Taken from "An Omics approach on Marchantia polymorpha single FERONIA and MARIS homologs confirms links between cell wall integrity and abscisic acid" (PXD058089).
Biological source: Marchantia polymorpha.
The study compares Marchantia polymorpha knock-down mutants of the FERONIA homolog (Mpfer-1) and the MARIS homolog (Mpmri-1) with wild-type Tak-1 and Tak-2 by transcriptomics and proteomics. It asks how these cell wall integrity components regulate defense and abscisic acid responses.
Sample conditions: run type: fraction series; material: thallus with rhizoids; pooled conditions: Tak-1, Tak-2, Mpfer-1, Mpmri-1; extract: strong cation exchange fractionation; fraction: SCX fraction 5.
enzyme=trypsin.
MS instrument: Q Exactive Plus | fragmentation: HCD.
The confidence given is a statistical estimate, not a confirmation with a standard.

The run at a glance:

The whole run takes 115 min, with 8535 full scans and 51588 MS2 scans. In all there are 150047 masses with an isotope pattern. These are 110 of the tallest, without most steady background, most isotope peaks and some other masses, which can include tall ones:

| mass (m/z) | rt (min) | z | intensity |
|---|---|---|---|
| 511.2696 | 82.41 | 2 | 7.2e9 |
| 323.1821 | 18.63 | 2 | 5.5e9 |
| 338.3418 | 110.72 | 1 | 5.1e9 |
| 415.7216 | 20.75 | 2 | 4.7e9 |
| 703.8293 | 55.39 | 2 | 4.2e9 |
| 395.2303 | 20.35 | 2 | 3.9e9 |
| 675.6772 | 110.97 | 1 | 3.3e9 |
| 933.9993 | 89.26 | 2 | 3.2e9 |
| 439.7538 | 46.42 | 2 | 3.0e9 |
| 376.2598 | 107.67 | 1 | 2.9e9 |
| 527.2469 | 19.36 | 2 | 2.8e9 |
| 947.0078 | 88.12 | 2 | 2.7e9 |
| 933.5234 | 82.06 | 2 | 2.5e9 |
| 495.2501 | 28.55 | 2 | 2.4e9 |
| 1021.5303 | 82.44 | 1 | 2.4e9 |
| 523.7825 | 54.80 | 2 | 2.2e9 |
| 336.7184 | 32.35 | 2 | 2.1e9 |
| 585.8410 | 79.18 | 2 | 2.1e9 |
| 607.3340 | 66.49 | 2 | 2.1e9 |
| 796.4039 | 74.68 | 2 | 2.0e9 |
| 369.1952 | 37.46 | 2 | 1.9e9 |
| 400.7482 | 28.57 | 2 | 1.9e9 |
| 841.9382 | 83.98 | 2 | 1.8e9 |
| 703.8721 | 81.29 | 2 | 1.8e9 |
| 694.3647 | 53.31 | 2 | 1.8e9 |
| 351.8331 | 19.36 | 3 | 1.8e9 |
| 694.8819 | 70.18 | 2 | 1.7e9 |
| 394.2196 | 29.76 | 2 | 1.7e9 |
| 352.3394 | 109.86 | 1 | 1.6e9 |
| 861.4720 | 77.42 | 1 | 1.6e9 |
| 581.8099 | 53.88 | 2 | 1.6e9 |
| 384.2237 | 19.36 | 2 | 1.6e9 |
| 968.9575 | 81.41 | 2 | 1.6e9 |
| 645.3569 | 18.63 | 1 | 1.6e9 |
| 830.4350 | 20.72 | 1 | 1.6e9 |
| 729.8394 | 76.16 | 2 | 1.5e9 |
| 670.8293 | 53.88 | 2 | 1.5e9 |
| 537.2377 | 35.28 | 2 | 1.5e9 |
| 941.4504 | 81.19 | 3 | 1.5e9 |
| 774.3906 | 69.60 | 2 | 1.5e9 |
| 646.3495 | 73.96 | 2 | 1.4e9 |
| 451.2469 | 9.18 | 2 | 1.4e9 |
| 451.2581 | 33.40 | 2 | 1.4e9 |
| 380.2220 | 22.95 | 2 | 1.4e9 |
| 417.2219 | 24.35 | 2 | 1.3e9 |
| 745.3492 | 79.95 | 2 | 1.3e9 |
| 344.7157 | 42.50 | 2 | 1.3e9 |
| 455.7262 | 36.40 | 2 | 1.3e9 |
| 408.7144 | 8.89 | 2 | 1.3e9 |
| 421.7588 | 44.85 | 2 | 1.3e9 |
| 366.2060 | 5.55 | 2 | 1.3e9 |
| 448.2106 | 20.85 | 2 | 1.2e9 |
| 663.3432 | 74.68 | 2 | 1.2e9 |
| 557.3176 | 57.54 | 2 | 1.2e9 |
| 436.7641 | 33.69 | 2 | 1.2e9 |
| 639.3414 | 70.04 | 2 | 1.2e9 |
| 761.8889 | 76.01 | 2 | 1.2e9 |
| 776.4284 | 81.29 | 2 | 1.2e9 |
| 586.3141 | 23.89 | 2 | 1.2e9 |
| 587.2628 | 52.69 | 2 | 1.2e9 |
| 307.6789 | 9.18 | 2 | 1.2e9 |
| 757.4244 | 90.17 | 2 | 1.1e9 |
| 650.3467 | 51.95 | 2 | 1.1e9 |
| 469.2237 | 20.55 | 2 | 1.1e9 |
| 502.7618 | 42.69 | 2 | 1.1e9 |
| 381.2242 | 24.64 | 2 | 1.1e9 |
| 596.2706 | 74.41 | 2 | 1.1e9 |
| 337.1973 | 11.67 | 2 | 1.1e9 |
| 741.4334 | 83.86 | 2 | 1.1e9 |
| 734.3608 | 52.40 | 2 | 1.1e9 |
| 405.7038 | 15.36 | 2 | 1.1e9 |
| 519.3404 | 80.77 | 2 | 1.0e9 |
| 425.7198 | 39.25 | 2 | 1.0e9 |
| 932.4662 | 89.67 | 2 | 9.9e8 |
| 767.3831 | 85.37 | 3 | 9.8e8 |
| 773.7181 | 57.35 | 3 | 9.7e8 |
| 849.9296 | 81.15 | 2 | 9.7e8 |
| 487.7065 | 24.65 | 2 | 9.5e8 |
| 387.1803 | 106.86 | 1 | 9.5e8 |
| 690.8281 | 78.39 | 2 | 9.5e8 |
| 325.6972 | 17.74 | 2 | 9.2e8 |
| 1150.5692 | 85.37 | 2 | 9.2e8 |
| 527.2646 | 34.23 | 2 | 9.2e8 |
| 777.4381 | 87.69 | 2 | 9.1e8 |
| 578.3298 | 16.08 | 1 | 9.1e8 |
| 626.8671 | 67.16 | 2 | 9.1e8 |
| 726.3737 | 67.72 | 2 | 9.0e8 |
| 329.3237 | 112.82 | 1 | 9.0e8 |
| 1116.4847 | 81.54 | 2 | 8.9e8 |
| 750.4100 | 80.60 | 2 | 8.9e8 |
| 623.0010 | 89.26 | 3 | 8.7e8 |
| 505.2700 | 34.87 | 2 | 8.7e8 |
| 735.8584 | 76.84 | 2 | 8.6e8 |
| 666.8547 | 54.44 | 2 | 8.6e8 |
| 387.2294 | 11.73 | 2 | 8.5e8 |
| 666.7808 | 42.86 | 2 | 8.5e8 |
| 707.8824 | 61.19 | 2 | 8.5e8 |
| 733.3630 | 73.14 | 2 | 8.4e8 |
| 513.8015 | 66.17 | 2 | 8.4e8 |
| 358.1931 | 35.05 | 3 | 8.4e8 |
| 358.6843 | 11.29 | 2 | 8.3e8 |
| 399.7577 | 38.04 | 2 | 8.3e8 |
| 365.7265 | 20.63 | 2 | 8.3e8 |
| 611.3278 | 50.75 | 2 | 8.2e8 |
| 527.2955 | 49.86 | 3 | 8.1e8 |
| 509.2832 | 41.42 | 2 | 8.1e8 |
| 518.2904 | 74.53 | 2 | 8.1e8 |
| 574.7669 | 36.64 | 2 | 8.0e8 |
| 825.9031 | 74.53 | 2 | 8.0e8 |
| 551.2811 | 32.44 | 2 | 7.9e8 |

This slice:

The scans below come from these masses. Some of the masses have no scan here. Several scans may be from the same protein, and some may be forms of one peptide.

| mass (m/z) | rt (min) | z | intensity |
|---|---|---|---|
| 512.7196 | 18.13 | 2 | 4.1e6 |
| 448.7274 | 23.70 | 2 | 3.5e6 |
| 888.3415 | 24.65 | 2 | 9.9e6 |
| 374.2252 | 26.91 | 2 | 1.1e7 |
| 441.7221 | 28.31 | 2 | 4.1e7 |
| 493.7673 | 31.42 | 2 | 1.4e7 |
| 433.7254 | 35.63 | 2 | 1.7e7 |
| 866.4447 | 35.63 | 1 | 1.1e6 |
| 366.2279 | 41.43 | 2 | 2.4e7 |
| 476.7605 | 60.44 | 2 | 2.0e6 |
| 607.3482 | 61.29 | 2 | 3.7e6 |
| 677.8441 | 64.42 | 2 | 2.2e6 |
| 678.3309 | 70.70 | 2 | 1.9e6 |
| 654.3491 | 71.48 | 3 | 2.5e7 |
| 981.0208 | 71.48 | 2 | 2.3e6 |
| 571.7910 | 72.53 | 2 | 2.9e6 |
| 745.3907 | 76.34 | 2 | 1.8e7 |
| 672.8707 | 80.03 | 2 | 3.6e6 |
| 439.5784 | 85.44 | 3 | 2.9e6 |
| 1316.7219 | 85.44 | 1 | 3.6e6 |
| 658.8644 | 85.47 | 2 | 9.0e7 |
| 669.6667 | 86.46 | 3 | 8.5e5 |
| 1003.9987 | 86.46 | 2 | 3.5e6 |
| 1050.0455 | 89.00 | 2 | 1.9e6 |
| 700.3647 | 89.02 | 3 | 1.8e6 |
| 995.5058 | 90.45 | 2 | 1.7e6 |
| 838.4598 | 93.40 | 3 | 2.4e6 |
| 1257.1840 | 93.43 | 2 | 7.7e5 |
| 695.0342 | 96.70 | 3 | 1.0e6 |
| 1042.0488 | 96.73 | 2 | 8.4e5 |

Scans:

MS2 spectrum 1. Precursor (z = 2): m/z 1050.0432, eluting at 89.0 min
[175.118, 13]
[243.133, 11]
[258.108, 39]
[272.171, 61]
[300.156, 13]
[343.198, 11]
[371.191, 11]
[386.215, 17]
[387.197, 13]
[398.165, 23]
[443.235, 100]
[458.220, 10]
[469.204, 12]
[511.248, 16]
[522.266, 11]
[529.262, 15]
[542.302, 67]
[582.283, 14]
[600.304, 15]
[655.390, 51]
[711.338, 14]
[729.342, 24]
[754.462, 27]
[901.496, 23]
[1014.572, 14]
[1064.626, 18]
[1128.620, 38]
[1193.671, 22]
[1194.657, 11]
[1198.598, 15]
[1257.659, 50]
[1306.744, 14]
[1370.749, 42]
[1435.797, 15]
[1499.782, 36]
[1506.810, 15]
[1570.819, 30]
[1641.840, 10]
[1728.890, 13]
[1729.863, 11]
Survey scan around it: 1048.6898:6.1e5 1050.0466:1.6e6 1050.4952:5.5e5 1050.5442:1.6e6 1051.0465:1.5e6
Call: AGELSAAELENLM(+15.99)VIVGNPR
Assignment confidence: 99%
From: 40S ribosomal protein S18 (AXG93_3884s1150, A0A176W9K1)
Peak annotations:
ion	m/z
y1	175.118
y2	272.171
y3	386.215
y4	443.235
y5	542.302
y6	655.390
y7	754.462
y8	901.496
y9	1014.572
y10	1128.620
y11	1257.659
y12	1370.749
y13	1499.782
y14	1570.819
y15	1641.840
y16	1728.890
b3	258.108
b4	371.191
b5	458.220
b6	529.262
b7	600.304
b8	729.342
b12	1198.598
y10-CH4SO	1064.626
y12-CH4SO	1306.744
b6-H2O	511.248
b7-H2O	582.283
b8-H2O	711.338
a4	343.198
int. EL	243.133
int. GEL	300.156

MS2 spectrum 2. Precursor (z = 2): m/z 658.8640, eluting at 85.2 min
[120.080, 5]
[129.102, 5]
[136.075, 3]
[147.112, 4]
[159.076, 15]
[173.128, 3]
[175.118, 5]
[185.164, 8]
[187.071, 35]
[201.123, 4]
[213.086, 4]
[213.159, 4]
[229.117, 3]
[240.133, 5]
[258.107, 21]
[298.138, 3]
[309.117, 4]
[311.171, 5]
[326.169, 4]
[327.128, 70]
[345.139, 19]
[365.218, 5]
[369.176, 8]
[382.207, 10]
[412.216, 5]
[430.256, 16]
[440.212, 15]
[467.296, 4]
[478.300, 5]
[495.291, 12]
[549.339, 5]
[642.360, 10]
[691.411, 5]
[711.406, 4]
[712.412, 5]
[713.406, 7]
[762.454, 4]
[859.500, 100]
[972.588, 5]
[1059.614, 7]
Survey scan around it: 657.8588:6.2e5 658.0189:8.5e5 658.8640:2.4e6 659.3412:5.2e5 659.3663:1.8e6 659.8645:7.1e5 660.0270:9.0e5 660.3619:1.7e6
Call: DAASIPAAAALFAK
Assignment confidence: 99%
From: Malonyl-CoA:ACP transacylase (MAT) domain-containing protein (Mp_7g13930, A0AAF6BZC8)
Peak annotations:
ion	m/z
y1	147.112
y3	365.218
y4	478.300
y5	549.339
y7	691.411
y8	762.454
y9	859.500
y9++	430.256
y10	972.588
y11	1059.614
b2	187.071
b3	258.107
b4	345.139
y1-H2O	129.102
y2-NH3	201.123
b4-H2O	327.128
b5-H2O	440.212
a2	159.076
int. PAA	240.133
int. PAAA	311.171
int. PAAAA	382.207
int. PAAAAL	495.291
F immonium	120.080

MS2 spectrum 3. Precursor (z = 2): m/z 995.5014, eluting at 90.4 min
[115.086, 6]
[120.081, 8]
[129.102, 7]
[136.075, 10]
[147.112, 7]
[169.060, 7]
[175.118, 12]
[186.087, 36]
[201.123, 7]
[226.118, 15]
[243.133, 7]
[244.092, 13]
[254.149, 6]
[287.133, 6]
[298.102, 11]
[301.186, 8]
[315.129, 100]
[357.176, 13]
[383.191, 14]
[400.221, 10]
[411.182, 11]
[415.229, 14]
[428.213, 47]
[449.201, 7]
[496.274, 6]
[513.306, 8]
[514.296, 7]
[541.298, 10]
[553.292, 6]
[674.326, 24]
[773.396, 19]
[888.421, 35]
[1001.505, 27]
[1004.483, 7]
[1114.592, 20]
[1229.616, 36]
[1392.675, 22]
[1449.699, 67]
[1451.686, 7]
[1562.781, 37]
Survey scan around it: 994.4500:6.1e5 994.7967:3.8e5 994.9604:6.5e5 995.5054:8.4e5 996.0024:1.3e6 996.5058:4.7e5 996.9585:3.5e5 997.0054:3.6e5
Call: ANEILGYDLLDVC(+57.02)VNGPK
Assignment confidence: 99%
From: Malonyl-CoA:ACP transacylase (MAT) domain-containing protein (Mp_7g13930, A0AAF6BZC8)
Peak annotations:
ion	m/z
y1	147.112
y3	301.186
y4	415.229
y5	514.296
y6	674.326
y7	773.396
y8	888.421
y9	1001.505
y10	1114.592
y11	1229.616
y12	1392.675
y13	1449.699
y14	1562.781
b2	186.087
b3	315.129
b4	428.213
b5	541.298
y1-H2O	129.102
b2-NH3	169.060
b3-NH3	298.102
b4-NH3	411.182
a3	287.133
a4	400.221
int. EI	243.133
int. NE	244.092
int. NEI	357.176
int. LGYD	449.201
Y immonium	136.075

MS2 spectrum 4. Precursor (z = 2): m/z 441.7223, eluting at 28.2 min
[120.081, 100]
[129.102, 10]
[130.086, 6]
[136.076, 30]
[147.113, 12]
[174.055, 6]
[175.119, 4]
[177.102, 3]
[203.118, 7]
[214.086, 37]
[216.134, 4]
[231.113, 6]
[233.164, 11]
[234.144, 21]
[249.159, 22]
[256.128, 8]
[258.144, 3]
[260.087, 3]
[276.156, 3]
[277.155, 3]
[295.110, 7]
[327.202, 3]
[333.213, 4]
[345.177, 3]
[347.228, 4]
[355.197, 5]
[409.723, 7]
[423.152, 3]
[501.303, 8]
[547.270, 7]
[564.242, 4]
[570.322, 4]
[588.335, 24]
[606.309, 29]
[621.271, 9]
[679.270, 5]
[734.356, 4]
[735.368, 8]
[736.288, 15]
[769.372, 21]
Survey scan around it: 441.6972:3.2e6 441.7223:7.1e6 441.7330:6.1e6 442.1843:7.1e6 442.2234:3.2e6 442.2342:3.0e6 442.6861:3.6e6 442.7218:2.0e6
Call: FM(+15.99)SPAVSK
Assignment confidence: 99%
From: Malonyl-CoA:ACP transacylase (MAT) domain-containing protein (Mp_7g13930, A0AAF6BZC8)
Peak annotations:
ion	m/z
y1	147.113
y2	234.144
y3	333.213
y5	501.303
y6	588.335
y7	735.368
b2	295.110
y1-H2O	129.102
y1-NH3	130.086
y2-H2O	216.134
y6-H2O	570.322
b2-CH4SO	231.113
parent-CH4SO++	409.723
int. SPA	256.128
int. AVS	258.144
int. SPAV	355.197
F immonium	120.081

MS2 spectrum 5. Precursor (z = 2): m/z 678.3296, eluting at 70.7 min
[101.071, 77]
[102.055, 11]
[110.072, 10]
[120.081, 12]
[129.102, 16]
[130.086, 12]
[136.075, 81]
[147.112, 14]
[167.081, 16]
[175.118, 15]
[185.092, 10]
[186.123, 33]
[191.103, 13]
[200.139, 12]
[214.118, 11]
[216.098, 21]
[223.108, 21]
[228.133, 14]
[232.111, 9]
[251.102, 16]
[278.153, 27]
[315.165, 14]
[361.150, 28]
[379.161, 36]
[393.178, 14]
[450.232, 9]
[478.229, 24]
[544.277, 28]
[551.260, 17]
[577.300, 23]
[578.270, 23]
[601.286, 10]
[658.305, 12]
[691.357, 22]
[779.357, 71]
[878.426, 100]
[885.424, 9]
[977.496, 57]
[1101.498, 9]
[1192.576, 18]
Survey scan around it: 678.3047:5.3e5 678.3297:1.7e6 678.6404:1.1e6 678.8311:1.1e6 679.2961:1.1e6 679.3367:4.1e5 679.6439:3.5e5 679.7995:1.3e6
Call: YSQVVSN(+0.98)ALDMK
Assignment confidence: 98%
From: 40S ribosomal protein S18 (AXG93_3884s1150, A0A176W9K1)
Peak annotations:
ion	m/z
y1	147.112
y2	278.153
y3	393.178
y8	878.426
y9	977.496
y11	1192.576
b2	251.102
b3	379.161
b4	478.229
b5	577.300
b7	779.357
y1-H2O	129.102
y1-NH3	130.086
y10-H2O++	544.277
b3-H2O	361.150
a2	223.108
a4	450.232
int. QV-CO	200.139
int. SQ	216.098
int. QV	228.133
int. SQV	315.165
Q immonium	101.071
Y immonium	136.075

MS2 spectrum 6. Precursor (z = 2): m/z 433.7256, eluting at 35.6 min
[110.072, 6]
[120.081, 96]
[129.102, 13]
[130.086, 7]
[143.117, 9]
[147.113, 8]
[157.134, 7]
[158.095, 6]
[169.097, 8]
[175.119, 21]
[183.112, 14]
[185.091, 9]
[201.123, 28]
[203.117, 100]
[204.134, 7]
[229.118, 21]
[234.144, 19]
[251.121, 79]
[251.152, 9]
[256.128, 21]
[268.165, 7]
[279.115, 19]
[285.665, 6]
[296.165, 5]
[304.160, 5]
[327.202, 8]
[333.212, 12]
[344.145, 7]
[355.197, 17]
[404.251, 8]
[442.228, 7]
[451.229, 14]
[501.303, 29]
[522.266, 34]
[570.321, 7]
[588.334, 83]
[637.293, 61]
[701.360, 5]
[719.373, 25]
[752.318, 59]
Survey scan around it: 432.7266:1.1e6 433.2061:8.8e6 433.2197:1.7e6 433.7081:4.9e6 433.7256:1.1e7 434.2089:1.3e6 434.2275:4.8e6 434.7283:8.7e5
Against scan 4, this peptide measures about 15.99 Da lighter. Shared peaks include scan 4's y1, y2, y3, y5 and y6. Shifted by that mass: that scan's b2 to 279.115, y7 to 719.373.
Call: FMSPAVSK
Assignment confidence: 99%
From: Malonyl-CoA:ACP transacylase (MAT) domain-containing protein (Mp_7g13930, A0AAF6BZC8)
Peak annotations:
ion	m/z
y1	147.113
y2	234.144
y3	333.212
y4	404.251
y5	501.303
y5++	251.152
y6	588.334
y7	719.373
b2	279.115
y1-H2O	129.102
y1-NH3	130.086
y6-H2O	570.321
y6-H2O++	285.665
y7-H2O	701.360
a2	251.121
int. PA	169.097
int. SP	185.091
int. SPA	256.128
int. PAV	268.165
int. SPAV	355.197
F immonium	120.081
Probable co-eluting peptide: LDDAFER, 2+, precursor 433.21. Ions: y1 175.119, b2 229.118, y2 304.160, b3 344.145, y3 451.229, y4 522.266, y5 637.293, y6 752.318

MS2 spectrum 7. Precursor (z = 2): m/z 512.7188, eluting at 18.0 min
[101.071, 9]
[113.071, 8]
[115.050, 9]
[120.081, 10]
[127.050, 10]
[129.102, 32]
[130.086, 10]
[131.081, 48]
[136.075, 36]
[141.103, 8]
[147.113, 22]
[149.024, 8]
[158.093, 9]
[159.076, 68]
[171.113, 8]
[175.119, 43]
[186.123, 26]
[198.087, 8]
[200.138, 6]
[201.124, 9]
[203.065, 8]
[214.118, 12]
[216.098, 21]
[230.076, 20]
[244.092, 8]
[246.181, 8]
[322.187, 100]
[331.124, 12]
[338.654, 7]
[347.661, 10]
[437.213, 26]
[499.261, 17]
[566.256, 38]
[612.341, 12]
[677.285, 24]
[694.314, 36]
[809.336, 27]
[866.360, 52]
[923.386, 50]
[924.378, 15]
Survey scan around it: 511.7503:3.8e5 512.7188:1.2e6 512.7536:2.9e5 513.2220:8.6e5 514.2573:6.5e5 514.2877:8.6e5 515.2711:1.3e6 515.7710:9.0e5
Call: TGGDQEDFR
Assignment confidence: 99%
From: Isocitrate lyase (Mp_6g10540, A0AAF6BQL9)
Peak annotations:
ion	m/z
y1	175.119
y2	322.187
y3	437.213
y4	566.256
y5	694.314
y5++	347.661
y6	809.336
y7	866.360
y8	923.386
b2	159.076
b3	216.098
b4	331.124
y1-NH3	158.093
y5-NH3	677.285
y5-H2O++	338.654
b3-H2O	198.087
a2	131.081
int. GG	115.050
int. GGD	230.076
int. DQ	244.092
Q immonium	101.071
F immonium	120.081

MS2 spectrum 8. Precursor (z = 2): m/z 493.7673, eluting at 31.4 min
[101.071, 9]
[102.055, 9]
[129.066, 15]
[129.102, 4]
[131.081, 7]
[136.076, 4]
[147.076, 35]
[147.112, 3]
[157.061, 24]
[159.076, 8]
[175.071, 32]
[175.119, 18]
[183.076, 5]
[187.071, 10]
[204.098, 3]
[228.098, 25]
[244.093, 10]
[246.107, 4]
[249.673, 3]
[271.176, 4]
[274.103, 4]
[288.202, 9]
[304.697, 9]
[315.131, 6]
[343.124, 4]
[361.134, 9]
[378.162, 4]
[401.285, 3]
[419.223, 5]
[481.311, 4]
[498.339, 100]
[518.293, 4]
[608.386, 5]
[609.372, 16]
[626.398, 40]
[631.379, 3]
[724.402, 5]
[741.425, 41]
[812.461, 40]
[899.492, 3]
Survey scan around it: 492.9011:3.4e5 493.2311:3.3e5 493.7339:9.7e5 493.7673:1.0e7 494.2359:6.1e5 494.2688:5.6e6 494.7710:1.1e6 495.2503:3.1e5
Call: SSADQPILR
Assignment confidence: 99%
From: Uncharacterized protein (AXG93_3017s1330, A0A176WJ31)
Peak annotations:
ion	m/z
y1	175.119
y2	288.202
y3	401.285
y4	498.339
y4++	249.673
y5	626.398
y6	741.425
y7	812.461
y8	899.492
b2	175.071
b3	246.107
b4	361.134
y2-NH3	271.176
y4-NH3	481.311
y5-NH3	609.372
y6-NH3	724.402
b2-H2O	157.061
b3-H2O	228.098
b4-H2O	343.124
a2	147.076
int. SA-CO	131.081
int. SA	159.076
int. AD	187.071
int. DQ	244.093
int. SAD	274.103
int. ADQ	315.131
Q immonium	101.071

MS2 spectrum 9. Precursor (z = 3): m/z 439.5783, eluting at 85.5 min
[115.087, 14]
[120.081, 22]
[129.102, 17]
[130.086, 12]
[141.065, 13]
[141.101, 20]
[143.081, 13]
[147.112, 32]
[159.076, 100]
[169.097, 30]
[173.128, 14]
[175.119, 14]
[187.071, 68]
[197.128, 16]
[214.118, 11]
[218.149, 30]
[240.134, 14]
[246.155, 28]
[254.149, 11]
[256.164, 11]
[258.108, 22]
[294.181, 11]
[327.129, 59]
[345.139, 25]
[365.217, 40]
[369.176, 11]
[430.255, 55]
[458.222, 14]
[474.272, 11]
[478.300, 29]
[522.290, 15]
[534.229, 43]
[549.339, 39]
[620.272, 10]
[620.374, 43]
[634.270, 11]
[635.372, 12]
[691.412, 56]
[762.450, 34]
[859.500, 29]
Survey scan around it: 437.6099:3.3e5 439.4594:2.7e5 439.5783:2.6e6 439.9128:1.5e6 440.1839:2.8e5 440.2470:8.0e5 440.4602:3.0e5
The same neutral mass as scan 2, in a different charge state and at about the same time. Shared peaks include scan 2's y1, y3, y4, y5, y7, y8, y9 and y9++.
Call: DAASIPAAAALFAK
Assignment confidence: 99%
From: Malonyl-CoA:ACP transacylase (MAT) domain-containing protein (Mp_7g13930, A0AAF6BZC8)
Peak annotations:
ion	m/z
y1	147.112
y2	218.149
y3	365.217
y4	478.300
y5	549.339
y6	620.374
y7	691.412
y8	762.450
y9	859.500
y9++	430.255
b2	187.071
b3	258.108
b4	345.139
b5	458.222
y1-H2O	129.102
y1-NH3	130.086
b4-H2O	327.129
a2	159.076
int. AA-CO	115.087
int. PA-CO	141.101
int. AA	143.081
int. PA	169.097
int. AAA	214.118
int. PAA	240.134
int. AAL	256.164
F immonium	120.081

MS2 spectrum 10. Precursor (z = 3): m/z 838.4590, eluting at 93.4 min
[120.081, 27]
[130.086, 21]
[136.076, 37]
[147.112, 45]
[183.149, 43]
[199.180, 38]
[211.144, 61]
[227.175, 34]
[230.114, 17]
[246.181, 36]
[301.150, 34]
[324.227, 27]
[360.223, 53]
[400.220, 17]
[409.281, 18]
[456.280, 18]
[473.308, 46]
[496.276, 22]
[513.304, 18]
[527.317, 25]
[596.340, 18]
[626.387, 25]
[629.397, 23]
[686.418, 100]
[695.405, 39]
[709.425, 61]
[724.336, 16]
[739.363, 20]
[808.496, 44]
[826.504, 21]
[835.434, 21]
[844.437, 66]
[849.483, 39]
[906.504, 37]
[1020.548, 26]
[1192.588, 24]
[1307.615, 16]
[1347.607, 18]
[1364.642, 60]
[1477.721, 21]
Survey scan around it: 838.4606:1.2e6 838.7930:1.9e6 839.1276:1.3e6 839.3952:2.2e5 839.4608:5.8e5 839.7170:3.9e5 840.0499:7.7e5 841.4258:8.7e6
Call: LITQAVSIPIIGDGDNGYGGVLNVK
Assignment confidence: 99%
From: Isocitrate lyase (Mp_6g10540, A0AAF6BQL9)
Peak annotations:
ion	m/z
y1	147.112
y2	246.181
y3	360.223
y4	473.308
y6	629.397
y7	686.418
y8	849.483
y9	906.504
y10	1020.548
y12	1192.588
y13	1307.615
y14	1364.642
y15	1477.721
y15++	739.363
y17++	844.437
b2	227.175
b4	456.280
b5	527.317
b6	626.387
b8	826.504
y1-NH3	130.086
y14-NH3	1347.607
y17-H2O++	835.434
b7-H2O	695.405
b8-H2O	808.496
a2	199.180
int. IP-CO	183.149
int. IP	211.144
int. TQ	230.114
int. TQA	301.150
int. IPI	324.227
int. TQAV	400.220
int. PIIGD	496.276
Y immonium	136.076

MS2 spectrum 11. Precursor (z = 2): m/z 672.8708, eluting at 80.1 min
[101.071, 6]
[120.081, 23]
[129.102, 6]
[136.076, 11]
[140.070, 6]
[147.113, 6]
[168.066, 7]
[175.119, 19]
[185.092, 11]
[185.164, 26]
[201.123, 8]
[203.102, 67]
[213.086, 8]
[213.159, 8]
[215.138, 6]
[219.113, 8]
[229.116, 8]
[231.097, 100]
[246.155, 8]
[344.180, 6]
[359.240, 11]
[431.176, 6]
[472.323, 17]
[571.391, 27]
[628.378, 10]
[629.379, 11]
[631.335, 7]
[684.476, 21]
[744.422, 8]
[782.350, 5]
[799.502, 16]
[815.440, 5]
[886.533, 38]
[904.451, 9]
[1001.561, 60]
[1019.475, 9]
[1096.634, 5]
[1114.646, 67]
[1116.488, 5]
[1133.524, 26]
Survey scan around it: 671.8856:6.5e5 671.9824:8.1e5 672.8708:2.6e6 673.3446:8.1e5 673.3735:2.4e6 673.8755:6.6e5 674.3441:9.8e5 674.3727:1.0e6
Call: TELDSDIVIIAR
Assignment confidence: 99%
From: Isocitrate lyase (Mp_6g10540, A0AAF6BQL9)
Peak annotations:
ion	m/z
y1	175.119
y2	246.155
y3	359.240
y4	472.323
y5	571.391
y6	684.476
y7	799.502
y8	886.533
y9	1001.561
y10	1114.646
b2	231.097
b3	344.180
y10-H2O	1096.634
b2-H2O	213.086
a2	203.102
int. LD-CO	201.123
int. LD	229.116
int. LDSD	431.176
Probable co-eluting peptide: VINDC(+57.02)LDDLIR, 2+, precursor 673.34. Ions: b2 213.159, y5 631.335, y6 744.422, y7 904.451, y8 1019.475, y9 1133.524

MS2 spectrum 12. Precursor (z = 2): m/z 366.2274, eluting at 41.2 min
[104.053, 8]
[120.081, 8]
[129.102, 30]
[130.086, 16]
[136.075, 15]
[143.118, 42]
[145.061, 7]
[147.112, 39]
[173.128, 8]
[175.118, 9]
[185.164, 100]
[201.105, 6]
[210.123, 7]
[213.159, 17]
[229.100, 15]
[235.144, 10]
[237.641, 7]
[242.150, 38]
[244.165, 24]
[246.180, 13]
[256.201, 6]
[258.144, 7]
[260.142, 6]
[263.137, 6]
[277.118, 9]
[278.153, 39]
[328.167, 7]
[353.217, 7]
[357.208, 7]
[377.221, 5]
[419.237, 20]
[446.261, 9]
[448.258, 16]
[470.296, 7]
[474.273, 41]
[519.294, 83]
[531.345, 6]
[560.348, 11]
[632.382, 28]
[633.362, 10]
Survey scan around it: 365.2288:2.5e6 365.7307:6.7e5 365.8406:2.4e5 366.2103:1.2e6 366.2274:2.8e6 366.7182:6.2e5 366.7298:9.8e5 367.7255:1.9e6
Call: VIAGIMK
Assignment confidence: 75%
Other possibilities: VLAGIMK, 20%
From: Malonyl-CoA:ACP transacylase (MAT) domain-containing protein (Mp_7g13930, A0AAF6BZC8)
Peak annotations for the first candidate:
ion	m/z
y1	147.112
y2	278.153
y4	448.258
y5	519.294
y6	632.382
b2	213.159
y1-H2O	129.102
y1-NH3	130.086
y2-H2O	260.142
a2	185.164
a3	256.201
int. IAG	242.150
M immonium	104.053

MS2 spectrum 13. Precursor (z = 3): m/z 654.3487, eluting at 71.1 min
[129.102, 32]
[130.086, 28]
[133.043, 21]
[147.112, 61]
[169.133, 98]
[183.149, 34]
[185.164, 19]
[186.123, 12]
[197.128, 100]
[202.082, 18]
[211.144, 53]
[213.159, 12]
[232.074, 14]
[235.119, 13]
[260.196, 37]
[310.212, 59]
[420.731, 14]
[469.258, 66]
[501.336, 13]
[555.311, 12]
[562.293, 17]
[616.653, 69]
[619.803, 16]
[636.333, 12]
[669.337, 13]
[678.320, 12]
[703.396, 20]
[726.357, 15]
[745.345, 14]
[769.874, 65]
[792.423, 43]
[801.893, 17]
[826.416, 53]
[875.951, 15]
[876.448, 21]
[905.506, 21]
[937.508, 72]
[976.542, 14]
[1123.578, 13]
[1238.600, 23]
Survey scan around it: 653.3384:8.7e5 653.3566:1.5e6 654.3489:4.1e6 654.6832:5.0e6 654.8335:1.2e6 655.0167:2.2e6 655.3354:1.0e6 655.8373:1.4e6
Call: IPVISNVDGEPHSDAAVIK
Assignment confidence: 99%
From: Malonyl-CoA:ACP transacylase (MAT) domain-containing protein (Mp_7g13930, A0AAF6BZC8)
Peak annotations:
ion	m/z
y1	147.112
y2	260.196
y5	501.336
y7	703.396
y8++	420.731
y9	937.508
y9++	469.258
y11	1123.578
y11++	562.293
y12	1238.600
y12++	619.803
y13++	669.337
y14++	726.357
y15++	769.874
y16++	826.416
y17++	875.951
y18+++	616.653
b2	211.144
b3	310.212
b16++	801.893
y1-H2O	129.102
y1-NH3	130.086
a2	183.149
int. PV-CO	169.133
int. VI-CO	185.164
int. PV	197.128
int. SN	202.082
int. VI	213.159
int. PH	235.119
y17++ 13C	876.448
Probable co-eluting peptide: TAC(+57.02)AIGVVQDFK, 2+, precursor 654.83. Ions: y5 636.333, y7 792.423, y8 905.506, y9 976.542

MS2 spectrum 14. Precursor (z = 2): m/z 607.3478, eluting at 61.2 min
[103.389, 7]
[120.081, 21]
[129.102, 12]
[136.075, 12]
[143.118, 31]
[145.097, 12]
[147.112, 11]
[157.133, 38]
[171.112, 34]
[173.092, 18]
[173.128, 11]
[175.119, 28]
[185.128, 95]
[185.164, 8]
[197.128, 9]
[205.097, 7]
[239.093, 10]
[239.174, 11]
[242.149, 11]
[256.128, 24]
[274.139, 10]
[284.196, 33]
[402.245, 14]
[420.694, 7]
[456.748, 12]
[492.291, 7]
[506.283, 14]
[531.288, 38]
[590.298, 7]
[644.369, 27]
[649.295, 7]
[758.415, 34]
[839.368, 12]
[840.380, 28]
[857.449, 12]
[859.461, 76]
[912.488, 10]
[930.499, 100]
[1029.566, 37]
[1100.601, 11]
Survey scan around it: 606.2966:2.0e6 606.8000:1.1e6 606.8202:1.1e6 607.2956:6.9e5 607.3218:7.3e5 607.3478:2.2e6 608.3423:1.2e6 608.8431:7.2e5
Call: LAVATNLEQVR
Assignment confidence: 99%
From: U3 small nucleolar RNA-associated protein 13 C-terminal domain-containing protein (AXG93_1163s1100, A0A176VY47)
Peak annotations:
ion	m/z
y1	175.119
y3	402.245
y4	531.288
y5	644.369
y6	758.415
y7	859.461
y8	930.499
y9	1029.566
y10	1100.601
b2	185.128
b3	284.196
y8-H2O	912.488
y8-H2O++	456.748
y9-H2O++	506.283
a2	157.133
int. AV-CO	143.118
int. AT-CO	145.097
int. AV	171.112
int. AT	173.092
int. AVA	242.149

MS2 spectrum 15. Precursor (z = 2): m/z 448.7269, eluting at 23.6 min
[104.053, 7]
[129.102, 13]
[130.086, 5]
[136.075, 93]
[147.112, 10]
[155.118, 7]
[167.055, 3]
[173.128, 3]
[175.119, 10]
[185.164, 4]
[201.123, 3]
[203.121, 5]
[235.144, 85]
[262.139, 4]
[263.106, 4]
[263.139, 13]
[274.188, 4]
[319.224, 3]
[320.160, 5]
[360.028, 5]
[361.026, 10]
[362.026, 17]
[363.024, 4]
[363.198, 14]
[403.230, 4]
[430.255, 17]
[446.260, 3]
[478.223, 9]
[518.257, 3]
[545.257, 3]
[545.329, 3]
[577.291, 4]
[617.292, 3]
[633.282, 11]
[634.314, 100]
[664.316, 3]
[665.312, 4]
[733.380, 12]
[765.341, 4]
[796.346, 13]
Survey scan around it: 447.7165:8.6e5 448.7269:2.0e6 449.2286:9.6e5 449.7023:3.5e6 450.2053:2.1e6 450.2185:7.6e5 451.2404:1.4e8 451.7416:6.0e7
Call: YVGVDSTR
Assignment confidence: 99%
From: U3 small nucleolar RNA-associated protein 13 C-terminal domain-containing protein (AXG93_1163s1100, A0A176VY47)
Peak annotations:
ion	m/z
y1	175.119
y3	363.198
y4	478.223
y5	577.291
y6	634.314
y7	733.380
b2	263.139
b3	320.160
y6-NH3	617.292
a2	235.144
Y immonium	136.075

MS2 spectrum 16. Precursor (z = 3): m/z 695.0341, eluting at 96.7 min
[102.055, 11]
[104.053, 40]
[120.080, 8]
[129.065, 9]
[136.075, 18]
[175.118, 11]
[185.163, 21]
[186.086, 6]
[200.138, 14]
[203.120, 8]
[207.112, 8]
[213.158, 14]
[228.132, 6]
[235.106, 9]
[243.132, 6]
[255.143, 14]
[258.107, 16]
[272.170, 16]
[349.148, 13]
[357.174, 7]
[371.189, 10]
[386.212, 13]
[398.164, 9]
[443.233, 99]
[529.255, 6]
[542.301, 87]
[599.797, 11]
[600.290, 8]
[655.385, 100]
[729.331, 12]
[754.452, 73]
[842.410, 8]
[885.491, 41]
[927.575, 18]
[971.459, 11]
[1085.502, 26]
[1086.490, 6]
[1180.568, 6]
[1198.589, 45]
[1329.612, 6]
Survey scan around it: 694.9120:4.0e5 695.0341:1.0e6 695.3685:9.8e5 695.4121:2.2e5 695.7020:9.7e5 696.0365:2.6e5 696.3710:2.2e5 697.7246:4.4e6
Against scan 1, this peptide measures about 15.99 Da lighter. Shared peaks include that scan's b12, y1, y2, y3, y4, y5, y6 and y7. Moved by the same mass: scan 1's y8 to 885.491.
Call: AGELSAAELENLMVIVGNPR
Assignment confidence: 99%
From: 40S ribosomal protein S18 (AXG93_3884s1150, A0A176W9K1)
Peak annotations:
ion	m/z
y1	175.118
y2	272.170
y3	386.212
y4	443.233
y5	542.301
y6	655.385
y7	754.452
y8	885.491
b2	129.065
b3	258.107
b4	371.189
b6	529.255
b7	600.290
b8	729.331
b10	971.459
b11	1085.502
b12	1198.589
y2-NH3	255.143
b12-H2O	1180.568
int. VI-CO	185.163
int. NL-CO	200.138
int. VI	213.158
int. NL	228.132
int. EL	243.132
int. LEN	357.174
E immonium	102.055
M immonium	104.053

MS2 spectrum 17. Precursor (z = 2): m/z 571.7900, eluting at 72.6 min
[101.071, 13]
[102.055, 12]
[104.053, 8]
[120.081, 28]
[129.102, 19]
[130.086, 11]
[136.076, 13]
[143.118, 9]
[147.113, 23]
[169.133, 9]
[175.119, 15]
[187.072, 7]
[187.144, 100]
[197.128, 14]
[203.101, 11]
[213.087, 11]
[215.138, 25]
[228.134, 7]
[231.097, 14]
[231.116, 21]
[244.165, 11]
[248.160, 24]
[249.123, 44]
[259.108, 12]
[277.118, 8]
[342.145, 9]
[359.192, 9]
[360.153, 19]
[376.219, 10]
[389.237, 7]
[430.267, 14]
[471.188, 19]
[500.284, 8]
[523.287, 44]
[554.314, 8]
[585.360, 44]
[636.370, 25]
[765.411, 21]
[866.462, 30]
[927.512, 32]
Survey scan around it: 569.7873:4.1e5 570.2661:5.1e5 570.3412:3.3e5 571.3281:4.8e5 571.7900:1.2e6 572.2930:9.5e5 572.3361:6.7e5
Call: EFTEIFQTK
Assignment confidence: 99%
From: ABC transporter domain-containing protein (AXG93_4413s1090, A0A176W398)
Peak annotations:
ion	m/z
y1	147.113
y2	248.160
y3	376.219
y4	523.287
y5	636.370
y6	765.411
y7	866.462
b2	277.118
y1-H2O	129.102
y1-NH3	130.086
y3-NH3	359.192
b2-H2O	259.108
b3-H2O	360.153
a1	102.055
a2	249.123
int. TE-CO	203.101
int. TE-H2O	213.087
int. TE	231.097
Q immonium	101.071
F immonium	120.081

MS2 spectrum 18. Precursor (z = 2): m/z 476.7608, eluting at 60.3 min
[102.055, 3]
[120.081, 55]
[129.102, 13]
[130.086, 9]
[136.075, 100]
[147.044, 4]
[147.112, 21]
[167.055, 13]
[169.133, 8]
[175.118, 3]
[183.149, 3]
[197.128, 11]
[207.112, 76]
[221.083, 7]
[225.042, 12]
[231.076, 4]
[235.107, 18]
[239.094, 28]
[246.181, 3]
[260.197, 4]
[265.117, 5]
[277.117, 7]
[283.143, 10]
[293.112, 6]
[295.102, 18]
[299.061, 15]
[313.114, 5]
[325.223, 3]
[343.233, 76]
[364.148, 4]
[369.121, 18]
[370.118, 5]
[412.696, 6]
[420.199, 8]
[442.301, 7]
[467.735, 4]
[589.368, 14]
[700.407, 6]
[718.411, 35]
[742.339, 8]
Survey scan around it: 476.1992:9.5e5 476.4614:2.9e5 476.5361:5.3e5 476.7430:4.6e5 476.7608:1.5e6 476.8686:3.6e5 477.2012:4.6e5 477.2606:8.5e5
Call: AYEFVPVK
Assignment confidence: 99%
From: ABC transporter domain-containing protein (AXG93_4413s1090, A0A176W398)
Peak annotations:
ion	m/z
y1	147.112
y2	246.181
y3	343.233
y4	442.301
y5	589.368
y6	718.411
b2	235.107
b3	364.148
y1-H2O	129.102
y1-NH3	130.086
y3-H2O	325.223
y6-H2O	700.407
a2	207.112
int. VP-CO	169.133
int. VP	197.128
int. YE-CO	265.117
int. EF	277.117
int. YE	293.112
E immonium	102.055
F immonium	120.081
Y immonium	136.075

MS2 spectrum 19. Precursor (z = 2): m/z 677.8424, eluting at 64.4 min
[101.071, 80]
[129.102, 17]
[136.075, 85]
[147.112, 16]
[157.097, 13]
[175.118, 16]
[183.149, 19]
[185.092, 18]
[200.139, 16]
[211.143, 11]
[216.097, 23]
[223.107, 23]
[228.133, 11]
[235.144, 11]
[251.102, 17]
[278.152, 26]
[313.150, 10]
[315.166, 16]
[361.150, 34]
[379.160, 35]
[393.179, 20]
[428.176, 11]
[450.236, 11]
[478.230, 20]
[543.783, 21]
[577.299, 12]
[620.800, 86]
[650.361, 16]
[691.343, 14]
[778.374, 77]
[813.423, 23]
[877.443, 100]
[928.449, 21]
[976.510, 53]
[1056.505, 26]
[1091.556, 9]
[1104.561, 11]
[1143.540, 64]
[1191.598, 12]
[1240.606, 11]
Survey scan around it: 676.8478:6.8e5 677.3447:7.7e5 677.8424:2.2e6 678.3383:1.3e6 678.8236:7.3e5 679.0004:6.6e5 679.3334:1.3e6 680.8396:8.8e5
Against scan 5, this peptide measures about 0.97 Da lighter. The peaks in common include scan 5's b2, b3, b4, b5, y1, y2 and y3. Shifted by that mass: scan 5's b7 to 778.374, y8 to 877.443, y9 to 976.510, y11 to 1191.598.
Call: YSQVVSNALDMK
Assignment confidence: 90%
From: 40S ribosomal protein S18 (AXG93_3884s1150, A0A176W9K1)
Peak annotations:
ion	m/z
y1	147.112
y2	278.152
y3	393.179
y6	691.343
y8	877.443
y9	976.510
y10	1104.561
y11	1191.598
b2	251.102
b3	379.160
b4	478.230
b5	577.299
b7	778.374
y1-H2O	129.102
y10-H2O++	543.783
b3-H2O	361.150
a2	223.107
a4	450.236
int. QV-CO	200.139
int. SQ	216.097
int. QV	228.133
int. SQV	315.166
Q immonium	101.071
Y immonium	136.075

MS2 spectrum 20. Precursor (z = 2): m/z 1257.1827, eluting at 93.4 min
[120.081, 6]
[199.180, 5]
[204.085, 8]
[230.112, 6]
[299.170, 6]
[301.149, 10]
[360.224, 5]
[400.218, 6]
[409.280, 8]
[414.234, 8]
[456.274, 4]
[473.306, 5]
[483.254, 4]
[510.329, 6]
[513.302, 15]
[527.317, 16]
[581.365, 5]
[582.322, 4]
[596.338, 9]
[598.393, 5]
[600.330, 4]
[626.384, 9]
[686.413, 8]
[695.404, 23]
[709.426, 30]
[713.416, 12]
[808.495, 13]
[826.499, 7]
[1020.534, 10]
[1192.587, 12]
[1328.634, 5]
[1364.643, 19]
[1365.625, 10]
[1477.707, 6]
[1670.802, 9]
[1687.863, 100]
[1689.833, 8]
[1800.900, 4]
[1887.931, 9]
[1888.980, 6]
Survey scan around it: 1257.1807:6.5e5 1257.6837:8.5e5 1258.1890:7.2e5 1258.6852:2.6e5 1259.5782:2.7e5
Same neutral mass as scan 10, at another charge and at about the same time. Shared peaks include that scan's b8, y3, y4, y7, y10, y12, y14 and y15.
Call: LITQAVSIPIIGDGDNGYGGVLNVK
Assignment confidence: 99%
From: Isocitrate lyase (Mp_6g10540, A0AAF6BQL9)
Peak annotations:
ion	m/z
y3	360.224
y4	473.306
y7	686.413
y10	1020.534
y12	1192.587
y14	1364.643
y15	1477.707
y17	1687.863
b4	456.274
b5	527.317
b6	626.384
b7	713.416
b8	826.499
y17-NH3	1670.802
b7-H2O	695.404
b8-H2O	808.495
a2	199.180
a6	598.393
int. TQ	230.112
int. QAV	299.170
int. TQA	301.149
int. TQAV	400.218
int. ITQA	414.234

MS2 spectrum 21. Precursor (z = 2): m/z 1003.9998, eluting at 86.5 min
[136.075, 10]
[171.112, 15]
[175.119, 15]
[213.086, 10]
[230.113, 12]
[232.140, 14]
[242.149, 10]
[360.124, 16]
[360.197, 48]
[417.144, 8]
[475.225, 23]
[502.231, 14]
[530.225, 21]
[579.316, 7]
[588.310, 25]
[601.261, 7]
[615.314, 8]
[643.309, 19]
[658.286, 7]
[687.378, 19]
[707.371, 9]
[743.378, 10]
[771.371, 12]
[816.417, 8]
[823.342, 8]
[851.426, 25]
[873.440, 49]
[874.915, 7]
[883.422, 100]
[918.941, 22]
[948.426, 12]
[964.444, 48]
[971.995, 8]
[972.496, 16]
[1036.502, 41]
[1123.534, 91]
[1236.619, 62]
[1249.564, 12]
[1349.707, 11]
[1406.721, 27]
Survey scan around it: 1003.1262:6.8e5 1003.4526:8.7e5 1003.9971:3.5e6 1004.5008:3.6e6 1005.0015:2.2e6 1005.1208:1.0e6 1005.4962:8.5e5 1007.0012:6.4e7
Call: LGAPDM(+15.99)GLLSYGEVLDQGR
Assignment confidence: 99%
From: Isocitrate lyase (Mp_6g10540, A0AAF6BQL9)
Peak annotations:
ion	m/z
y1	175.119
y2	232.140
y3	360.197
y4	475.225
y5	588.310
y6	687.378
y7	816.417
y8	873.440
y9	1036.502
y10	1123.534
y11	1236.619
y12	1349.707
y13	1406.721
y16++	883.422
y17++	918.941
b2	171.112
b3	242.149
b6	601.261
b7	658.286
b8	771.371
y16-CH4SO++	851.426
y16-NH3++	874.915
b8-CH4SO	707.371
a8	743.378
parent-CH4SO++	971.995
int. PD	213.086
int. PDM(+15.99)	360.124
int. PDM(+15.99)G	417.144
int. PDM(+15.99)GL	530.225
int. PDM(+15.99)GLL	643.309
Y immonium	136.075
parent-CH4SO++ 13C	972.496

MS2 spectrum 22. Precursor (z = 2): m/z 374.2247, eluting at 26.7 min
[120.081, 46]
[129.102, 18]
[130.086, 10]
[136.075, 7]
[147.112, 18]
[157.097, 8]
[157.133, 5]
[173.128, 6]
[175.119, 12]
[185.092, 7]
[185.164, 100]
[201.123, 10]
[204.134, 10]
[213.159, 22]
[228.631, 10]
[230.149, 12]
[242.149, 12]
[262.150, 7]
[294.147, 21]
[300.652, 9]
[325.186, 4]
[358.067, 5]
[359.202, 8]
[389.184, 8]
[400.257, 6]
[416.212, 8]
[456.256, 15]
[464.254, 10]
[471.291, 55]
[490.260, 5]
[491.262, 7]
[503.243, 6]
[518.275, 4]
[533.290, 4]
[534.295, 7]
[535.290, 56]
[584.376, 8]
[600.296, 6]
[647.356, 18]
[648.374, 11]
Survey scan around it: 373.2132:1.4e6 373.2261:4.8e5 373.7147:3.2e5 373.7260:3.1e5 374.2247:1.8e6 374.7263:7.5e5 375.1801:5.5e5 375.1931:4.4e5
Call: VIAGIM(+15.99)K
Assignment confidence: 75%
Other possibilities: VLAGIM(+15.99)K, 20%
From: Malonyl-CoA:ACP transacylase (MAT) domain-containing protein (Mp_7g13930, A0AAF6BZC8)
Peak annotations for the first candidate:
ion	m/z
y1	147.112
y2	294.147
y4	464.254
y5	535.290
y6	648.374
b2	213.159
y1-H2O	129.102
y1-NH3	130.086
y2-CH4SO	230.149
y4-CH4SO	400.257
y5-CH4SO	471.291
y6-CH4SO	584.376
a2	185.164
int. IAG	242.149
int. AGIM(+15.99)	389.184

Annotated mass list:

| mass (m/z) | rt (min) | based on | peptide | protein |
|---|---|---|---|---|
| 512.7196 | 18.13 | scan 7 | TGGDQEDFR | Isocitrate lyase (A0AAF6BQL9) |
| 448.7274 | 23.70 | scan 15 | YVGVDSTR | U3 small nucleolar RNA-associated protein 13 C-terminal domain-containing protein (A0A176VY47) |
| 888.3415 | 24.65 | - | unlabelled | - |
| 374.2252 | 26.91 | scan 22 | VIAGIM(+15.99)K (I or L uncertain) | Malonyl-CoA:ACP transacylase (MAT) domain-containing protein (A0AAF6BZC8) |
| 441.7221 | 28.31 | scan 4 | FM(+15.99)SPAVSK | Malonyl-CoA:ACP transacylase (MAT) domain-containing protein (A0AAF6BZC8) |
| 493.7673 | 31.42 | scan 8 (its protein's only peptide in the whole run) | SSADQPILR | Uncharacterized protein (A0A176WJ31) (rests on one peptide) |
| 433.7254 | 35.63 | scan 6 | FMSPAVSK | Malonyl-CoA:ACP transacylase (MAT) domain-containing protein (A0AAF6BZC8) |
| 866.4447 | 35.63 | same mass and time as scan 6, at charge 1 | FMSPAVSK | Malonyl-CoA:ACP transacylase (MAT) domain-containing protein (A0AAF6BZC8) |
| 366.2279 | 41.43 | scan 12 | VIAGIMK (I or L uncertain) | Malonyl-CoA:ACP transacylase (MAT) domain-containing protein (A0AAF6BZC8) |
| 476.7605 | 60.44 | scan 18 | AYEFVPVK | ABC transporter domain-containing protein (A0A176W398) |
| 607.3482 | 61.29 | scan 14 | LAVATNLEQVR | U3 small nucleolar RNA-associated protein 13 C-terminal domain-containing protein (A0A176VY47) |
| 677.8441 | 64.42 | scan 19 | YSQVVSNALDMK | 40S ribosomal protein S18 (A0A176W9K1) |
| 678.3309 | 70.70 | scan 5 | YSQVVSN(+0.98)ALDMK | 40S ribosomal protein S18 (A0A176W9K1) |
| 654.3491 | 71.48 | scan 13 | IPVISNVDGEPHSDAAVIK | Malonyl-CoA:ACP transacylase (MAT) domain-containing protein (A0AAF6BZC8) |
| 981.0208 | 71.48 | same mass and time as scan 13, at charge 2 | IPVISNVDGEPHSDAAVIK | Malonyl-CoA:ACP transacylase (MAT) domain-containing protein (A0AAF6BZC8) |
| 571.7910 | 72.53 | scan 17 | EFTEIFQTK | ABC transporter domain-containing protein (A0A176W398) |
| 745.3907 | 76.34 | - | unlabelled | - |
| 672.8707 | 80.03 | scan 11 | TELDSDIVIIAR | Isocitrate lyase (A0AAF6BQL9) |
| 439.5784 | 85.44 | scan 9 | DAASIPAAAALFAK | Malonyl-CoA:ACP transacylase (MAT) domain-containing protein (A0AAF6BZC8) |
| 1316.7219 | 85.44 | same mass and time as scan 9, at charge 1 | DAASIPAAAALFAK | Malonyl-CoA:ACP transacylase (MAT) domain-containing protein (A0AAF6BZC8) |
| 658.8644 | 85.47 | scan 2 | DAASIPAAAALFAK | Malonyl-CoA:ACP transacylase (MAT) domain-containing protein (A0AAF6BZC8) |
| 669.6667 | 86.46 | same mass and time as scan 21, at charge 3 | LGAPDM(+15.99)GLLSYGEVLDQGR | Isocitrate lyase (A0AAF6BQL9) |
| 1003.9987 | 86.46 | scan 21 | LGAPDM(+15.99)GLLSYGEVLDQGR | Isocitrate lyase (A0AAF6BQL9) |
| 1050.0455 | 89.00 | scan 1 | AGELSAAELENLM(+15.99)VIVGNPR | 40S ribosomal protein S18 (A0A176W9K1) |
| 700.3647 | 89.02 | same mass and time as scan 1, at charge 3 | AGELSAAELENLM(+15.99)VIVGNPR | 40S ribosomal protein S18 (A0A176W9K1) |
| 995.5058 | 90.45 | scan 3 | ANEILGYDLLDVC(+57.02)VNGPK | Malonyl-CoA:ACP transacylase (MAT) domain-containing protein (A0AAF6BZC8) |
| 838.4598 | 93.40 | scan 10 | LITQAVSIPIIGDGDNGYGGVLNVK | Isocitrate lyase (A0AAF6BQL9) |
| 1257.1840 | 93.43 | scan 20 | LITQAVSIPIIGDGDNGYGGVLNVK | Isocitrate lyase (A0AAF6BQL9) |
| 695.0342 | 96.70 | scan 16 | AGELSAAELENLMVIVGNPR | 40S ribosomal protein S18 (A0A176W9K1) |
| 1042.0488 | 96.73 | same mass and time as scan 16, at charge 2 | AGELSAAELENLMVIVGNPR | 40S ribosomal protein S18 (A0A176W9K1) |

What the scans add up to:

- Scans 1, 5, 16 and 19: 2 peptides of 40S ribosomal protein S18 (AXG93_3884s1150, A0A176W9K1). These scans cover residues 56-75 and 95-106 of its 152 residues.
- Scans 2, 3, 4, 6, 9, 12, 13 and 22: 5 peptides of Malonyl-CoA:ACP transacylase (MAT) domain-containing protein (Mp_7g13930, A0AAF6BZC8). These scans cover residues 102-133, 293-300, 315-333 and 369-375 of its 388 residues.
- Scans 7, 10, 11, 20 and 21: 4 peptides of Isocitrate lyase (Mp_6g10540, A0AAF6BQL9). These scans cover residues 179-222, 273-284 and 443-451 of its 544 residues.
- Scans 14 and 15: 2 peptides of U3 small nucleolar RNA-associated protein 13 C-terminal domain-containing protein (AXG93_1163s1100, A0A176VY47). These scans cover residues 353-371 of its 904 residues.
- Scans 17 and 18: 2 peptides of ABC transporter domain-containing protein (AXG93_4413s1090, A0A176W398). These scans cover residues 505-521 of its 1539 residues.